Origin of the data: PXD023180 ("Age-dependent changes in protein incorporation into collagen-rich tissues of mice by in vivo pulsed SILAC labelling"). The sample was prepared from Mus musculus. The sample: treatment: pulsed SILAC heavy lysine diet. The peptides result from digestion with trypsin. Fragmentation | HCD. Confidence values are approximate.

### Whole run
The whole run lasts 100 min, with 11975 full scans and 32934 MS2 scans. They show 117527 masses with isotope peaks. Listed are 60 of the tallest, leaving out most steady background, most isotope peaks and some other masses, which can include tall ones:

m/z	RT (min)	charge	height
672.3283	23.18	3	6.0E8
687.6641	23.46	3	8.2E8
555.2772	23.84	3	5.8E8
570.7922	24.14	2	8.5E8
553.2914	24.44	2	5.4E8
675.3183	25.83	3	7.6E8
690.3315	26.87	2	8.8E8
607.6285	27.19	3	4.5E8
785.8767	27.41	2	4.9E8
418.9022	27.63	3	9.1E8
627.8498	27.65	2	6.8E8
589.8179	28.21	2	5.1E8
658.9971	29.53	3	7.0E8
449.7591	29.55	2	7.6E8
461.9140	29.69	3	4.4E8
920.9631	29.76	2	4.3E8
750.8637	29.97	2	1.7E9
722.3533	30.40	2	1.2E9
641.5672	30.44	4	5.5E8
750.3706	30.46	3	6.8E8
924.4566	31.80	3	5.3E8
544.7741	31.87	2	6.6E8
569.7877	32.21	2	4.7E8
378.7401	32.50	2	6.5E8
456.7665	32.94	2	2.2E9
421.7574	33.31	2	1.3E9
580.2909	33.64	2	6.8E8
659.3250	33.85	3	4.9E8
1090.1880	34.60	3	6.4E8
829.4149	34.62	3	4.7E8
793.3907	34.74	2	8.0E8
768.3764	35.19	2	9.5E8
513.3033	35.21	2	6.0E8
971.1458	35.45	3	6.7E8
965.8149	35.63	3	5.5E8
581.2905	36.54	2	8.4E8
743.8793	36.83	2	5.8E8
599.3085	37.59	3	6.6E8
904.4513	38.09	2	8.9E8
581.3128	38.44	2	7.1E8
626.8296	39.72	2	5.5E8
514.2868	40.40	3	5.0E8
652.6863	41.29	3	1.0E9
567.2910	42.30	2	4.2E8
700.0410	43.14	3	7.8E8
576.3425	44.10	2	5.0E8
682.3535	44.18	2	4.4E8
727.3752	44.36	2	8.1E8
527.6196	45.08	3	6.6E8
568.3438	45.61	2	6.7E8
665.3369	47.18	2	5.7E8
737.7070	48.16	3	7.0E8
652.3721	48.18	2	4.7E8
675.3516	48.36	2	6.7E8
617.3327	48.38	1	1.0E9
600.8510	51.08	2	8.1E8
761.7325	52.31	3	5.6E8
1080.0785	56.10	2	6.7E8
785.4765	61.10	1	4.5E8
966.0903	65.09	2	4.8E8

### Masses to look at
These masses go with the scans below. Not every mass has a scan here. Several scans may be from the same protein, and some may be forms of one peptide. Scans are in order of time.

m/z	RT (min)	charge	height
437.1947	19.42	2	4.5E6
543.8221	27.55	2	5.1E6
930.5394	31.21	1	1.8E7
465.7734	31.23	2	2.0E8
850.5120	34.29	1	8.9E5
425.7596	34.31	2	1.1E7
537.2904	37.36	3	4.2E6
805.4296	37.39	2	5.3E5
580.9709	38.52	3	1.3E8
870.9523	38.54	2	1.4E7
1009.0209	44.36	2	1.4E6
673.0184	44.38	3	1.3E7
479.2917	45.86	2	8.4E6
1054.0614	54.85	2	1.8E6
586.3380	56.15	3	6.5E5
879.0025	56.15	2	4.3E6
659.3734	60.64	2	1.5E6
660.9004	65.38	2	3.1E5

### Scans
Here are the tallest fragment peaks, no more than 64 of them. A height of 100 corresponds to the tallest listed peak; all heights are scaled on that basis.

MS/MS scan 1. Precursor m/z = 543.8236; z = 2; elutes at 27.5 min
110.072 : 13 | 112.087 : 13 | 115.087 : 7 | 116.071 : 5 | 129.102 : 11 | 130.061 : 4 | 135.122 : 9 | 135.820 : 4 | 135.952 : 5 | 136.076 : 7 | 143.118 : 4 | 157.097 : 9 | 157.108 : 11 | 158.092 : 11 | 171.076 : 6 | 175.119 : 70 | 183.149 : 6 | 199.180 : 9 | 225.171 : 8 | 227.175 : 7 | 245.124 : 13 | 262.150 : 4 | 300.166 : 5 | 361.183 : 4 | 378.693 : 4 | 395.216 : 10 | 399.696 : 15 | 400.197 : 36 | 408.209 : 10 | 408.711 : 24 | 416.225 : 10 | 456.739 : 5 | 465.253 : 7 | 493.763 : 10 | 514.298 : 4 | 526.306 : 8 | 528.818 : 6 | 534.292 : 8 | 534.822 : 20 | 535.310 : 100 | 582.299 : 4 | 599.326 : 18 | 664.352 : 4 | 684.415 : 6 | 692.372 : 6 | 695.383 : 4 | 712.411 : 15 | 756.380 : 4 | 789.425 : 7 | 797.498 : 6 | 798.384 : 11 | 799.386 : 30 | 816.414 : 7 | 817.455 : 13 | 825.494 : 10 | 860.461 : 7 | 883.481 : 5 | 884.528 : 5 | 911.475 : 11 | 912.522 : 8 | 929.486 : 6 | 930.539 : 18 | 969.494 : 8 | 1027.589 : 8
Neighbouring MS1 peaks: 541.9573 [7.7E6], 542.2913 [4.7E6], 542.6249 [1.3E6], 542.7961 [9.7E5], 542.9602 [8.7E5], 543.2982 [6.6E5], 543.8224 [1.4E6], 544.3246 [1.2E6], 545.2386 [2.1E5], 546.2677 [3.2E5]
Ions assigned: y1 +R (175.119), y2 +S (262.150), y7 (817.455), y8 +L (930.539), b5 (599.326), b5(2+) (300.166), b6 +L (712.411), b7 +I (825.494), b8 +S (912.522), y1-18 (157.108), y1-17 (158.092), y2-17 (245.124), b5-17 (582.299), b6-17 (695.383), a6 (684.415), a7 (797.498), a8 (884.528), precursor-18(2+) (534.822), precursor-17(2+) (535.310), int. LI-28 (199.180), int. LI (227.175), immonium R-17 (112.087)
Candidate: RLSQNLISR (confidence 99%)
From: Prolargin (Prelp, Q9JK53)

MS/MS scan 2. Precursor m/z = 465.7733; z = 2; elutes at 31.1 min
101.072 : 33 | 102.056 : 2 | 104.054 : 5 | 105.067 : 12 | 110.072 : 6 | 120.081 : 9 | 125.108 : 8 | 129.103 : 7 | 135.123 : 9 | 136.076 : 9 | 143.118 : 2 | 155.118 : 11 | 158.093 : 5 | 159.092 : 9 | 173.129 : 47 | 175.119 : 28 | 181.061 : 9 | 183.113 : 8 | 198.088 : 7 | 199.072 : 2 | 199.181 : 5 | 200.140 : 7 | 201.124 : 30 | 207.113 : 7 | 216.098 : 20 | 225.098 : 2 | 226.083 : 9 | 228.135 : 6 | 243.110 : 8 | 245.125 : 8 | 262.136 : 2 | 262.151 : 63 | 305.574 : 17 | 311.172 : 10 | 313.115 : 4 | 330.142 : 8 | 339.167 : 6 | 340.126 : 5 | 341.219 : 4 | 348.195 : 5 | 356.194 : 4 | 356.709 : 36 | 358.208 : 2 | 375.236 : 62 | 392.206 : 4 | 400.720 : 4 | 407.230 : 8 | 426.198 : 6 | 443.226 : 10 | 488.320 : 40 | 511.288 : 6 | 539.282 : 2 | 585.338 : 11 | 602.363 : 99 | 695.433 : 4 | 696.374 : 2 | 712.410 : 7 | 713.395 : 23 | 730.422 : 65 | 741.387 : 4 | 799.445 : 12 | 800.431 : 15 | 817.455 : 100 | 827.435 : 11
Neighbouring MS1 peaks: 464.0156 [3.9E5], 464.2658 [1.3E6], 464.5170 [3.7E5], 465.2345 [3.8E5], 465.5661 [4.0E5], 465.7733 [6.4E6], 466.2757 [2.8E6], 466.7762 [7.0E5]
Against scan 1, this peptide measures about 156.10 Da lighter. The peaks in common include scan 1's y1, y2 and y7. Moved by the same mass: scan 1's b5 to 443.226 (b4 here).
Ions assigned: y1 +R (175.119), y2 +S (262.151), y3 +I (375.236), y4 +L (488.320), y5 +N (602.363), y6 +Q (730.422), y7 +S (817.455), b2 +LS (201.124), b4 +QN (443.226), y1-17 (158.093), y2-17 (245.125), y3-17 (358.208), y5-17 (585.338), y6-18 (712.410), y6-17 (713.395), y6-18(2+) (356.709), y7-18 (799.445), y7-17 (800.431), y7-17(2+) (400.720), b2-18 (183.113), b3-18 (311.172), b4-17 (426.198), b5-17 (539.282), a2 (173.129), int. SQ-18 (198.088), int. NL-28 (200.140), int. SQ (216.098), int. NL (228.135), int. QN (243.110), int. SQN (330.142), int. NLI (341.219), int. QNL (356.194), immonium Q (101.072)
Candidate: LSQNLISR (confidence 99%)
From: Prolargin (Prelp, Q9JK53)

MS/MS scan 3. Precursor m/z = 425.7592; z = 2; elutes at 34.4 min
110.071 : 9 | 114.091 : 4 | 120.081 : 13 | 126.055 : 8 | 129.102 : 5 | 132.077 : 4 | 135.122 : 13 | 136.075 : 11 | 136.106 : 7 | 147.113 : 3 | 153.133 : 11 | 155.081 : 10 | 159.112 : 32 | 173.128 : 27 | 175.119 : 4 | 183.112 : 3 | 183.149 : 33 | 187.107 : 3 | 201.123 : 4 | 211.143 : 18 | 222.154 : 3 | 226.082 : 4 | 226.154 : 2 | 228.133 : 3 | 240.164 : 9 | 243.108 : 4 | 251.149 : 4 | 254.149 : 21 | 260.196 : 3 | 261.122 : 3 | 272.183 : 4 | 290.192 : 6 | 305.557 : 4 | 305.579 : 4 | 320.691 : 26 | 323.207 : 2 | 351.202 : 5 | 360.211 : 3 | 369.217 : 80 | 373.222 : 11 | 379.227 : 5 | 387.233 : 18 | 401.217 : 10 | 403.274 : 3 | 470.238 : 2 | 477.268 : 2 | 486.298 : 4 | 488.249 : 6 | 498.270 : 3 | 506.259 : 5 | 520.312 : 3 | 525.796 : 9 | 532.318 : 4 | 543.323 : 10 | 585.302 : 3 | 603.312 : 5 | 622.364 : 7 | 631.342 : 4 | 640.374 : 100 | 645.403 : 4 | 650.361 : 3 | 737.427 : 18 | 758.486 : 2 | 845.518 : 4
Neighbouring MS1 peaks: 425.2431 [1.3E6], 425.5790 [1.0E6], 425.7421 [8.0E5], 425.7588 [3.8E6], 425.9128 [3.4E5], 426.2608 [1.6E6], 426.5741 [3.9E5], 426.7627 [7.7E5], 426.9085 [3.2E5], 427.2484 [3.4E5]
Ions assigned: y1 +K(+6.02) (153.133), y2 +S (240.164), y3 +F (387.233), y4 +V (486.298), y5 +G (543.323), y6 +P (640.374), y6(2+) (320.691), y7 +P (737.427), y7(2+) (369.217), b2 +IP (211.143), y1-18 (135.122), y1-17 (136.106), y2-18 (222.154), y6-18 (622.364), y7-18(2+) (360.211), a2 (183.149), int. PG (155.081), int. PGV (254.149), int. PPGV (351.202), int. PGVF (401.217), int. PGVFS (488.249), int. PPGVF (498.270), int. PPGVFS (585.302), immonium F (120.081)
Candidate: IPPGVFSK(+6.02) (confidence 99%)
From: Prolargin (Prelp, Q9JK53)

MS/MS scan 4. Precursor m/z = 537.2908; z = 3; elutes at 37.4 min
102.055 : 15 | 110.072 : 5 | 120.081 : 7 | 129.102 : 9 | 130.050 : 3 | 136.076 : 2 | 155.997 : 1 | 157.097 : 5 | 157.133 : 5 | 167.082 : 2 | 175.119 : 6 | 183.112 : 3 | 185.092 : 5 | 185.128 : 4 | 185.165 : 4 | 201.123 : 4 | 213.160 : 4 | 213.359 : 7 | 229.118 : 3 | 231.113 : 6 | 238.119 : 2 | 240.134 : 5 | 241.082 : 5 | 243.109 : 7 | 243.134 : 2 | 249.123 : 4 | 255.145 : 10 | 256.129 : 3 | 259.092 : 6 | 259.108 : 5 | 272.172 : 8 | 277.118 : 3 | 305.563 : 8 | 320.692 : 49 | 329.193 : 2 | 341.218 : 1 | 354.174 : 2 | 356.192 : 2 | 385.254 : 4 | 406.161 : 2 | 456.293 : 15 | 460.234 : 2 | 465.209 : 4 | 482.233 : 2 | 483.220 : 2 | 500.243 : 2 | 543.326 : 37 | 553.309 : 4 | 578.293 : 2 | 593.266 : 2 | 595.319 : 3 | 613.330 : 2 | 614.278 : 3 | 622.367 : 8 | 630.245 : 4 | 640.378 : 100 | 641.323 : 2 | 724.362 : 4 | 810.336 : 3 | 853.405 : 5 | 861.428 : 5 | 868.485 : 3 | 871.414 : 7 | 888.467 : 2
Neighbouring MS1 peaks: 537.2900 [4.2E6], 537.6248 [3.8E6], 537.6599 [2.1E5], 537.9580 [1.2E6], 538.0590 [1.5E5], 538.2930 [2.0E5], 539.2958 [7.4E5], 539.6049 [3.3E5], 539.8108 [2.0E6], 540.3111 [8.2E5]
Ions assigned: y1 +R (175.119), y2 +P (272.172), y3 +L (385.254), y4 +A (456.293), y5 +S (543.326), y6 +P (640.378), y6(2+) (320.692), y8 +EV (868.485), b4 (500.243), b5 +L (613.330), b7 +EE (871.414), y2-17 (255.145), y6-18 (622.367), b2-18 (240.134), b3-18 (354.174), b4-18 (482.233), b4-17 (483.220), b5-18 (595.319), b6-18 (724.362), b7-18 (853.405), a1 (102.055), int. PS-28 (157.097), int. AL-28 (157.133), int. PS-18 (167.082), int. PS (185.092), int. AL (185.128), int. EV-28 (201.123), int. EV (229.118), int. PSA-18 (238.119), int. EE-18 (241.082), int. NQ (243.109), int. LE (243.134), int. PSA (256.129), int. EE (259.092), int. NQL (356.192)
Candidate: EKNQLEEVPSALPR (confidence 99%)
From: Prolargin (Prelp, Q9JK53)

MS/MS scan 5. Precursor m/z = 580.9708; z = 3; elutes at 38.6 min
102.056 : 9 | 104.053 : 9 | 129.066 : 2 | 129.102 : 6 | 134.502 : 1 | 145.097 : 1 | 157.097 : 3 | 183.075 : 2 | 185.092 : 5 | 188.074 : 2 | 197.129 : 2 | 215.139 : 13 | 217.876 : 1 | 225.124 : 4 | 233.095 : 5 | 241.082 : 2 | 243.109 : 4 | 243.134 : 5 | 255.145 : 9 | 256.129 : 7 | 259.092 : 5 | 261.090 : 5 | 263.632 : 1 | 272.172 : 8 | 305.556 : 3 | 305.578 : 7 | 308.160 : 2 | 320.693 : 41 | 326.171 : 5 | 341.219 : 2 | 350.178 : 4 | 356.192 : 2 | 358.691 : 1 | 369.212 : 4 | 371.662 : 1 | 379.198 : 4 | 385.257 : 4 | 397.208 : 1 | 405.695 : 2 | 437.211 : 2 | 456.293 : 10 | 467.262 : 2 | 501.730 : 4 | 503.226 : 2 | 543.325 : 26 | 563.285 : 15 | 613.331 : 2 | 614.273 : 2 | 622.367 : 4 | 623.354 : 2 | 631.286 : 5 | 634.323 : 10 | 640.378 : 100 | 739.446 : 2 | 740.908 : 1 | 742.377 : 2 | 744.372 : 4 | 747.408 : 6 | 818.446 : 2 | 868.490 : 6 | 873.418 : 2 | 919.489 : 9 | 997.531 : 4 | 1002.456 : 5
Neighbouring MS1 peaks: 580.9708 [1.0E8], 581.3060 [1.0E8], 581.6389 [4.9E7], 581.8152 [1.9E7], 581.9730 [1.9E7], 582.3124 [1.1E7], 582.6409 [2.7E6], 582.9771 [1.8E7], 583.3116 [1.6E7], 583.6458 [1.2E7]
Compared with scan 4, the neutral mass is about 131.04 Da heavier. Shared peaks include scan 4's y2, y3, y4, y5, y6, y6(2+) and y8. Shifted by that mass: that scan's b4 to 631.286 (b5 here), b5 to 744.372 (b6 here), b7 to 1002.456 (b8 here).
Ions assigned: y2 +PR (272.172), y3 +L (385.257), y4 +A (456.293), y5 +S (543.325), y6 +P (640.378), y6(2+) (320.693), y7 +V (739.446), y8 +E (868.490), y9 +E (997.531), y13(2+) (740.908), b2 +ME (261.090), b4 +KN (503.226), b5 +Q (631.286), b6 +L (744.372), b7 +E (873.418), b7(2+) (437.211), b8 +E (1002.456), b8(2+) (501.730), y2-17 (255.145), y6-18 (622.367), y6-17 (623.354), a2 (233.095), int. PS-28 (157.097), int. PS (185.092), int. VP (197.129), int. LE-28 (215.139), int. LE-18 (225.124), int. EE-18 (241.082), int. NQ (243.109), int. LE (243.134), int. PSA (256.129), int. EE (259.092), int. EVP-18 (308.160), int. EVP (326.171), int. NQL (356.192), int. PSAL (369.212), immonium E (102.056), immonium M (104.053)
Candidate: MEKNQLEEVPSALPR (confidence 99%)
From: Prolargin (Prelp, Q9JK53)

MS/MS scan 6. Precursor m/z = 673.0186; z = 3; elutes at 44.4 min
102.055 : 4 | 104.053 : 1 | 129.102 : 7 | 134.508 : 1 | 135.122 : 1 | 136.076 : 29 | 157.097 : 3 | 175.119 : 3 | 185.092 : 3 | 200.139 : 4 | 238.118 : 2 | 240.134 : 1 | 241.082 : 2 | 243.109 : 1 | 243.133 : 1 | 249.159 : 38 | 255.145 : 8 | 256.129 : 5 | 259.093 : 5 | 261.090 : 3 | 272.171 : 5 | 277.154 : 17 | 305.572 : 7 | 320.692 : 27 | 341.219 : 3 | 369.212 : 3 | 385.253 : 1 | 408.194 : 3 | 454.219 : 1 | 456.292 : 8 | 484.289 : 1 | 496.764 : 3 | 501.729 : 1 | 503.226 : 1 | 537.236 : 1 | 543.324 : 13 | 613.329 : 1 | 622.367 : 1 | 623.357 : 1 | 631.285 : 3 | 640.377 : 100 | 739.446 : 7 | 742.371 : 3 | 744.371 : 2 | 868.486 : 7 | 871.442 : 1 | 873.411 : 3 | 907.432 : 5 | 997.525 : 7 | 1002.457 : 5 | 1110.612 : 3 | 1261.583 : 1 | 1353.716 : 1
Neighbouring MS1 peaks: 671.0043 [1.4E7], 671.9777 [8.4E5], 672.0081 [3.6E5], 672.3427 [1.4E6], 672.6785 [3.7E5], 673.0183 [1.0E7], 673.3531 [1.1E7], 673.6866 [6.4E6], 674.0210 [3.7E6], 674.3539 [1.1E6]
Against scan 5, this peptide measures about 276.14 Da heavier. The peaks in common include that scan's y3, y4, y5, y6, y6(2+), y7, y8 and y9. Moved by the same mass: that scan's b2 to 537.236 (b4 here), b5 to 907.432 (b7 here).
Ions assigned: y1 +R (175.119), y2 +P (272.171), y3 +L (385.253), y4 +A (456.292), y5 +S (543.324), y6 +P (640.377), y6(2+) (320.692), y7 +V (739.446), y8 +E (868.486), y9 +E (997.525), y10 +L (1110.612), b2 +LY (277.154), b3 +M (408.194), b4 +E (537.236), b7 +KNQ (907.432), b7(2+) (454.219), y2-17 (255.145), y6-18 (622.367), b10-17 (1261.583), b10-17(2+) (631.285), a2 (249.159), int. PS-28 (157.097), int. PS (185.092), int. PSA-18 (238.118), int. EE-18 (241.082), int. NQ (243.109), int. LE (243.133), int. PSA (256.129), int. EE (259.093), int. ME (261.090), int. PSAL (369.212), int. KNQL (484.289), int. MEKN (503.226), immonium E (102.055), immonium M (104.053), immonium Y (136.076)
Candidate: LYMEKNQLEEVPSALPR (confidence 99%)
From: Prolargin (Prelp, Q9JK53)

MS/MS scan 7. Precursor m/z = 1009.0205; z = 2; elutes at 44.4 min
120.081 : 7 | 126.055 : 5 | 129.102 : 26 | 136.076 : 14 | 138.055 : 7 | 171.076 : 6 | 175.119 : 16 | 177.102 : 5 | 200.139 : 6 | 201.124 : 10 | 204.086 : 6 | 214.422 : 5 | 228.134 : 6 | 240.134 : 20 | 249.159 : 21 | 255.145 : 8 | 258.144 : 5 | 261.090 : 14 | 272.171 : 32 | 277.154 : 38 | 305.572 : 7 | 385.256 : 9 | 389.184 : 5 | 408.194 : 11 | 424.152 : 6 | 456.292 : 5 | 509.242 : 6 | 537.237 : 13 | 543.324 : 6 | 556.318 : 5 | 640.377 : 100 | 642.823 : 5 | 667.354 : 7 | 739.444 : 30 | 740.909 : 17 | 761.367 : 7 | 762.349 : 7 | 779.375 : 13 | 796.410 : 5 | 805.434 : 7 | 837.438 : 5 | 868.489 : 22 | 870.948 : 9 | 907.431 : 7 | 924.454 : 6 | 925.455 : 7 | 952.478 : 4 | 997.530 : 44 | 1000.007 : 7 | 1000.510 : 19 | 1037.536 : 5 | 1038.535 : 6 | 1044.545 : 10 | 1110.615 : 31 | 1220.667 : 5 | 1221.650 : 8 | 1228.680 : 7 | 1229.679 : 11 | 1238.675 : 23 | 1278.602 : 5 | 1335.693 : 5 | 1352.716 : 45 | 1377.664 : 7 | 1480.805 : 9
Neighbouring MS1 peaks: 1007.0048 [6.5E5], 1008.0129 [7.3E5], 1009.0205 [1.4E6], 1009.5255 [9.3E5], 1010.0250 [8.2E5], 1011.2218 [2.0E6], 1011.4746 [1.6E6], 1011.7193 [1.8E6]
The same neutral mass as scan 6, in a different charge state and at about the same time. The peaks in common include that scan's y3, y4, y5, y6, y7, y8, y9 and y10.
Ions assigned: y1 +R (175.119), y2 +P (272.171), y3 +L (385.256), y4 +A (456.292), y5 +S (543.324), y6 +P (640.377), y7 +V (739.444), y8 +E (868.489), y9 +E (997.530), y10 +L (1110.615), y11 +Q (1238.675), y12 +N (1352.716), y13 +K (1480.805), y13(2+) (740.909), y14(2+) +E (805.434), y15(2+) +M (870.948), y16(2+) +Y (952.478), b2 +LY (277.154), b3 +M (408.194), b4 +E (537.237), b6 +KN (779.375), b7 +Q (907.431), b10 +LEE (1278.602), b11 +V (1377.664), y2-17 (255.145), y11-18 (1220.667), y11-17 (1221.650), y12-17 (1335.693), b6-18 (761.367), b6-17 (762.349), a2 (249.159), a4 (509.242), precursor-17(2+) (1000.510), int. EK-18 (240.134), int. EK (258.144), int. ME (261.090), int. MEK (389.184), int. YME (424.152), immonium Y (136.076)
Candidate: LYMEKNQLEEVPSALPR (confidence 99%)
From: Prolargin (Prelp, Q9JK53)

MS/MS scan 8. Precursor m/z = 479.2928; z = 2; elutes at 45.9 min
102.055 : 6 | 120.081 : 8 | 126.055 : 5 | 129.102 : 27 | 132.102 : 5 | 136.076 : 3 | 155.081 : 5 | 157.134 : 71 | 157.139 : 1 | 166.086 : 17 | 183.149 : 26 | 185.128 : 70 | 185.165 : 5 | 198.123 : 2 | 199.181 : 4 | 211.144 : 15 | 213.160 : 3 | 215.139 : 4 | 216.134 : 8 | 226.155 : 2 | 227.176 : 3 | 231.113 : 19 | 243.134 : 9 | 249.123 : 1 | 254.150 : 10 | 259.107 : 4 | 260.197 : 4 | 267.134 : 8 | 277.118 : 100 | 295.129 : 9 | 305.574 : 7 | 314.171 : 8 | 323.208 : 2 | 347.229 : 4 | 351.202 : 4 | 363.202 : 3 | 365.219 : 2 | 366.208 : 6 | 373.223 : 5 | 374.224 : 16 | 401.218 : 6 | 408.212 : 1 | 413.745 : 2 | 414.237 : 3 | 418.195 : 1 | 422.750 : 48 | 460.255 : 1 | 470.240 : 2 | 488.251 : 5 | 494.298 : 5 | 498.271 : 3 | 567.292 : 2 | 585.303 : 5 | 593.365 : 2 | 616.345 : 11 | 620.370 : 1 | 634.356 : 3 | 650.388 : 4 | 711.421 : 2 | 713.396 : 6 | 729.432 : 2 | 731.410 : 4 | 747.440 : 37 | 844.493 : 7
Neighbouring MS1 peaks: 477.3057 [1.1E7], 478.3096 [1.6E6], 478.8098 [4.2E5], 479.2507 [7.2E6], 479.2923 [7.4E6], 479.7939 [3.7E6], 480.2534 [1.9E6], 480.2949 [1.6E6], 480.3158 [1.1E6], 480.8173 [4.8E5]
Relative to scan 3, the neutral mass is about 107.07 Da heavier. Recurring here: that scan's b2. Shifted by that mass: scan 3's y1 to 260.197 (y2 here), y2 to 347.229 (y3 here), y3 to 494.298 (y4 here), y4 to 593.365 (y5 here), y5 to 650.388 (y6 here).
Ions assigned: y1 +L (132.102), y2 +K (260.197), y3 +S (347.229), y4 +F (494.298), y5 +V (593.365), y6 +G (650.388), y7 +P (747.440), y7(2+) (374.224), y8 +P (844.493), y8(2+) (422.750), b2 +IP (211.144), b4 +PG (365.219), b8(2+) (413.745), y7-18 (729.432), y8-17(2+) (414.237), a2 (183.149), int. PGV (254.150), int. PPGV (351.202), int. FSK (363.202), int. PGVF (401.218), int. PGVFS (488.251), int. PPGVF (498.271), int. PPGVFS (585.303), int. PGVFSK (616.345), immonium F (120.081)
Candidate: IPPGVFSKL (confidence 99%)
From: Prolargin (Prelp, Q9JK53)

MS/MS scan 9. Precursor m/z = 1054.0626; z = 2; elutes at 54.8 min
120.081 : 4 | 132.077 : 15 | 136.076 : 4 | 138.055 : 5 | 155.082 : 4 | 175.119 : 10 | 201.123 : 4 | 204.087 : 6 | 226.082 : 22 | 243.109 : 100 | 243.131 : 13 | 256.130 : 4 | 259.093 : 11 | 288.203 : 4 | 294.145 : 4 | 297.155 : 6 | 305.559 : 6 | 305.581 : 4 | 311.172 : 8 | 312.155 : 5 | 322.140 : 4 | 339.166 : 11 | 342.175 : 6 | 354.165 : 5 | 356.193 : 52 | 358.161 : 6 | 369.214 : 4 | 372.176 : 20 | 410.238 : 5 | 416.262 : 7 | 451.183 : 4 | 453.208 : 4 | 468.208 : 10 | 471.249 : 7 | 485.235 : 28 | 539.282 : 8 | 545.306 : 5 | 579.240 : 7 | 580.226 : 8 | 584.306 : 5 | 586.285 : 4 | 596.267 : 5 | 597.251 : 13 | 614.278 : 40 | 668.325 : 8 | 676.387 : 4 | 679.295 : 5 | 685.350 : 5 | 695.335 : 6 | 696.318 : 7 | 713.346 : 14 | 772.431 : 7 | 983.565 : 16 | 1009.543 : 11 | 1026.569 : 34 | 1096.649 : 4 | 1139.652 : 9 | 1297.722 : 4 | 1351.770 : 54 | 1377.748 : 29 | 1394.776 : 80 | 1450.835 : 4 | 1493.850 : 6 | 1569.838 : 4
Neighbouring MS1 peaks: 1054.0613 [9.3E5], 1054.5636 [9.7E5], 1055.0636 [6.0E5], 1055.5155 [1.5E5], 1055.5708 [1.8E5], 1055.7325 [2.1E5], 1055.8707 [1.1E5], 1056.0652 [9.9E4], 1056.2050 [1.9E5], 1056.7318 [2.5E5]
Ions assigned: y1 +R (175.119), y2 +L (288.203), y3 +Q (416.262), y4 +E (545.306), y6 +NL (772.431), y8 +PR(+0.98) (1026.569), y9 +L (1139.652), y11 +SA (1297.722), y12 +P (1394.776), y13 +V (1493.850), b2 +NQ (243.109), b3 +L (356.193), b4 +E (485.235), b5 +E (614.278), b6 +V (713.346), y8-17 (1009.543), y12-17 (1377.748), b2-17 (226.082), b3-17 (339.166), b4-17 (468.208), b5-18 (596.267), b5-17 (597.251), b6-18 (695.335), b6-17 (696.318), a5 (586.285), a6 (685.350), int. PSA (256.130), int. EE (259.093), int. LEE-18 (354.165), int. EEV (358.161), int. PSAL (369.214), int. LEE (372.176)
Candidate: NQLEEVPSALPR(+0.98)NLEQLR (confidence 90%)
From: Prolargin (Prelp, Q9JK53)

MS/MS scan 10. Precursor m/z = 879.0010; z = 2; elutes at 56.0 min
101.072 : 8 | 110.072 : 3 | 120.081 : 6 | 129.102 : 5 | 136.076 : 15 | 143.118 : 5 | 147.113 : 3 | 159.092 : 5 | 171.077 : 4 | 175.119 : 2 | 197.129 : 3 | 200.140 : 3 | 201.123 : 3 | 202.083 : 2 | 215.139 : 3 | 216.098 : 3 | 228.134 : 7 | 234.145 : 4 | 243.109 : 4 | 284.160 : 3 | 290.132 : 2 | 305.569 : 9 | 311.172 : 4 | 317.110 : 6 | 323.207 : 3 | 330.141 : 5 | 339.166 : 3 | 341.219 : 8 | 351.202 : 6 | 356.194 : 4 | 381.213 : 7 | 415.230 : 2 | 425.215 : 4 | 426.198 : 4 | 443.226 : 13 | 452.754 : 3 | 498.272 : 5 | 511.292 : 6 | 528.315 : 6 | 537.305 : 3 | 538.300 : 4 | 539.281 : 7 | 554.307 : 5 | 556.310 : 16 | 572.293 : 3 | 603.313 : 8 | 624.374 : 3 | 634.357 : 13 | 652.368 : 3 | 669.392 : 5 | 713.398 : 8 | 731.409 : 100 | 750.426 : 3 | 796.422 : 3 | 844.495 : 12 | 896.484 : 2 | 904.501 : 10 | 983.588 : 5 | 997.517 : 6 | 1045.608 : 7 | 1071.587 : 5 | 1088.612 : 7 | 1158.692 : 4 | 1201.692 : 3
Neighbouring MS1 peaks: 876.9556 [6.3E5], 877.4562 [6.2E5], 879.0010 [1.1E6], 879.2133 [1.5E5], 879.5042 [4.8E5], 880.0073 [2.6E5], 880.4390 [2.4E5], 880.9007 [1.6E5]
Against scan 2, the neutral mass is about 826.46 Da heavier. The peaks in common include scan 2's b2 and b4. Moved by the same mass: scan 2's y2 to 1088.612 (y10 here), y3 to 1201.692 (y11 here).
Ions assigned: y1 +K (147.113), y2 +S (234.145), y3 +F (381.213), y5 +GV (537.305), y6 +P (634.357), y7 +P (731.409), y8 +I (844.495), y10 +SR(+0.98) (1088.612), y11 +I (1201.692), b2 +LS (201.123), b4 +QN (443.226), b5 +L (556.310), b6 +I (669.392), y1-18 (129.102), y7-18 (713.398), y10-17 (1071.587), b3-18 (311.172), b4-18 (425.215), b4-17 (426.198), b5-18 (538.300), b5-17 (539.281), b6-17 (652.368), b8-17 (896.484), a4 (415.230), a5 (528.315), int. NL-28 (200.140), int. SQ (216.098), int. NL (228.134), int. QN (243.109), int. SQN (330.141), int. NLI (341.219), int. PPGV (351.202), int. QNL (356.194), int. PPGVF (498.272), immonium Q (101.072), immonium F (120.081)
Candidate: LSQNLISR(+0.98)IPPGVFSK (confidence 90%)
From: Prolargin (Prelp, Q9JK53)

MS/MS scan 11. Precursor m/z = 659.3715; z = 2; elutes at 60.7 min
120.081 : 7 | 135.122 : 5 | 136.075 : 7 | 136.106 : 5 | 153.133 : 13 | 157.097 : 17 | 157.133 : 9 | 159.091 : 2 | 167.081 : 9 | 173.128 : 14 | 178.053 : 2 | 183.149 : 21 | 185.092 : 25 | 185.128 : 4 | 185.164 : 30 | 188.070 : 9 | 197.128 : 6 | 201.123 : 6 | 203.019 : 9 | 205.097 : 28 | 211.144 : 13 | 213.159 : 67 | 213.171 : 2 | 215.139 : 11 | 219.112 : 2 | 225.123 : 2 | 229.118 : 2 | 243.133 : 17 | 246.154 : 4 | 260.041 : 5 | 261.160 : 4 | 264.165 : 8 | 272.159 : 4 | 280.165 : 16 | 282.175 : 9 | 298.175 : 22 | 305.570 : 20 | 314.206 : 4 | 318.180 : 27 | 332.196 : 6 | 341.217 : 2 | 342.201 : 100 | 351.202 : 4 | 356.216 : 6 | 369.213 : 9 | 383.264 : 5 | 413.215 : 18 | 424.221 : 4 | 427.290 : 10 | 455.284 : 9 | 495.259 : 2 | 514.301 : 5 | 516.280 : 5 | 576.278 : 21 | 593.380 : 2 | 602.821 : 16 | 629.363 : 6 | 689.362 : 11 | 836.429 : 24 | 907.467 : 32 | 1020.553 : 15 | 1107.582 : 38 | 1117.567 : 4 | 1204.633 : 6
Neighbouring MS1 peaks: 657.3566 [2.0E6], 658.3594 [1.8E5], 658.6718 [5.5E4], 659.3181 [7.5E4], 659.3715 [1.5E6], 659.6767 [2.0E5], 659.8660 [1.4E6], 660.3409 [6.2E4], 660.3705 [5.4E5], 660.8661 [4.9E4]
Ions assigned: y1 +K(+6.02) (153.133), y2 +E (282.175), y3 +M (413.215), y4 +Y (576.278), y5 +L (689.362), y6 +F (836.429), y7 +A (907.467), y8 +L (1020.553), y9 +S (1107.582), y10 +P (1204.633), y10(2+) (602.821), b2 +LP (211.144), b3 +S (298.175), b6 +LAF (629.363), y1-18 (135.122), y1-17 (136.106), y2-18 (264.165), b3-18 (280.165), a2 (183.149), int. SLA (272.159), int. LAF (332.196), int. PSLA (369.213), int. FLY (424.221), int. AFLY (495.259), int. PSLAF (516.280), immonium F (120.081), immonium Y (136.075)
Candidate: LPSLAFLYMEK(+6.02) (confidence 90%)
From: Prolargin (Prelp, Q9JK53)

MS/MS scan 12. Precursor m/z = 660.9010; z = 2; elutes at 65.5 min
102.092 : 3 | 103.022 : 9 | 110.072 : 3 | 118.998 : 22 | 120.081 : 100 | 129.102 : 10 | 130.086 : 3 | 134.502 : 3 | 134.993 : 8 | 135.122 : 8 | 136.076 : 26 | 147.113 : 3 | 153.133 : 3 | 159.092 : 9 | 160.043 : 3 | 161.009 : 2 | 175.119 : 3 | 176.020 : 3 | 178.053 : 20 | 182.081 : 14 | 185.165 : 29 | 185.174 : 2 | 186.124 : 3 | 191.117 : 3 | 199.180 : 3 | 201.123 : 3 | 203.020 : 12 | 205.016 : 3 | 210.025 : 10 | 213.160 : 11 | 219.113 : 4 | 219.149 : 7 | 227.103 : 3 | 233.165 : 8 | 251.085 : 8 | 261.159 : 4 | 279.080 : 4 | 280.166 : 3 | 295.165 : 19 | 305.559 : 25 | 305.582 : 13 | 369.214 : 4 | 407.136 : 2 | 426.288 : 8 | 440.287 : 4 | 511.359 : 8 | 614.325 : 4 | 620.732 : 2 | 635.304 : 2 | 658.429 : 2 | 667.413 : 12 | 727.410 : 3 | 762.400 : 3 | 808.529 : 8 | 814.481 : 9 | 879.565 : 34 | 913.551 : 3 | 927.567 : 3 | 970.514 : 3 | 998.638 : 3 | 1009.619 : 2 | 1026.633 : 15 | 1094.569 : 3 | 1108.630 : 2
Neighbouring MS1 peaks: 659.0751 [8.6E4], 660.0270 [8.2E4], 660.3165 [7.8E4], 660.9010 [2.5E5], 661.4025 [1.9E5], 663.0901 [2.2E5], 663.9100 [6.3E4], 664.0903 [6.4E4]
Ions assigned: y1 +Y (182.081), y2 +L (295.165), y10 (1108.630), b2 +VL (213.160), b5 +GKL (511.359), b8 +PSL (808.529), b9 +A (879.565), b9(2+) (440.287), b10 +F (1026.633), a2 (185.165), a10 (998.638), int. GK (186.124), int. AF-28 (191.117), int. SL (201.123), int. AF (219.113), int. FL-28 (233.165), int. FL (261.159), int. PSLA (369.214), immonium F (120.081), immonium Y (136.076)
Candidate: VLGKLPSLAFLY (confidence 99%)
From: Prolargin (Prelp, Q9JK53)

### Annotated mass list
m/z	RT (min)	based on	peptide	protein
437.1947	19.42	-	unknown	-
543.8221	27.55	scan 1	RLSQNLISR	Prelp
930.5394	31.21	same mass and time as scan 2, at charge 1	LSQNLISR	Prelp
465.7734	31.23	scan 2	LSQNLISR	Prelp
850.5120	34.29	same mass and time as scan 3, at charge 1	IPPGVFSK(+6.02)	Prelp
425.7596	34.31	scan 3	IPPGVFSK(+6.02)	Prelp
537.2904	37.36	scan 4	EKNQLEEVPSALPR	Prelp
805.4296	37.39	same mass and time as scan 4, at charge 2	EKNQLEEVPSALPR	Prelp
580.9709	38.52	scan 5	MEKNQLEEVPSALPR	Prelp
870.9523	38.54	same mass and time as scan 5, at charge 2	MEKNQLEEVPSALPR	Prelp
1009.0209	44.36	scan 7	LYMEKNQLEEVPSALPR	Prelp
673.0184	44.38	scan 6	LYMEKNQLEEVPSALPR	Prelp
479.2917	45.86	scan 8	IPPGVFSKL	Prelp
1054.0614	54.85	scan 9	NQLEEVPSALPR(+0.98)NLEQLR	Prelp
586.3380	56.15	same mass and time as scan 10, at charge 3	LSQNLISR(+0.98)IPPGVFSK	Prelp
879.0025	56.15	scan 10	LSQNLISR(+0.98)IPPGVFSK	Prelp
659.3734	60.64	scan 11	LPSLAFLYMEK(+6.02)	Prelp
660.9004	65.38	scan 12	VLGKLPSLAFLY	Prelp

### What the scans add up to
- Scans 1, 2, 3, 4, 5, 6, 7, 8, 9, 10, 11 and 12: 11 peptides of Prolargin (Prelp, Q9JK53). These scans cover residues 141-190 of its 378 residues.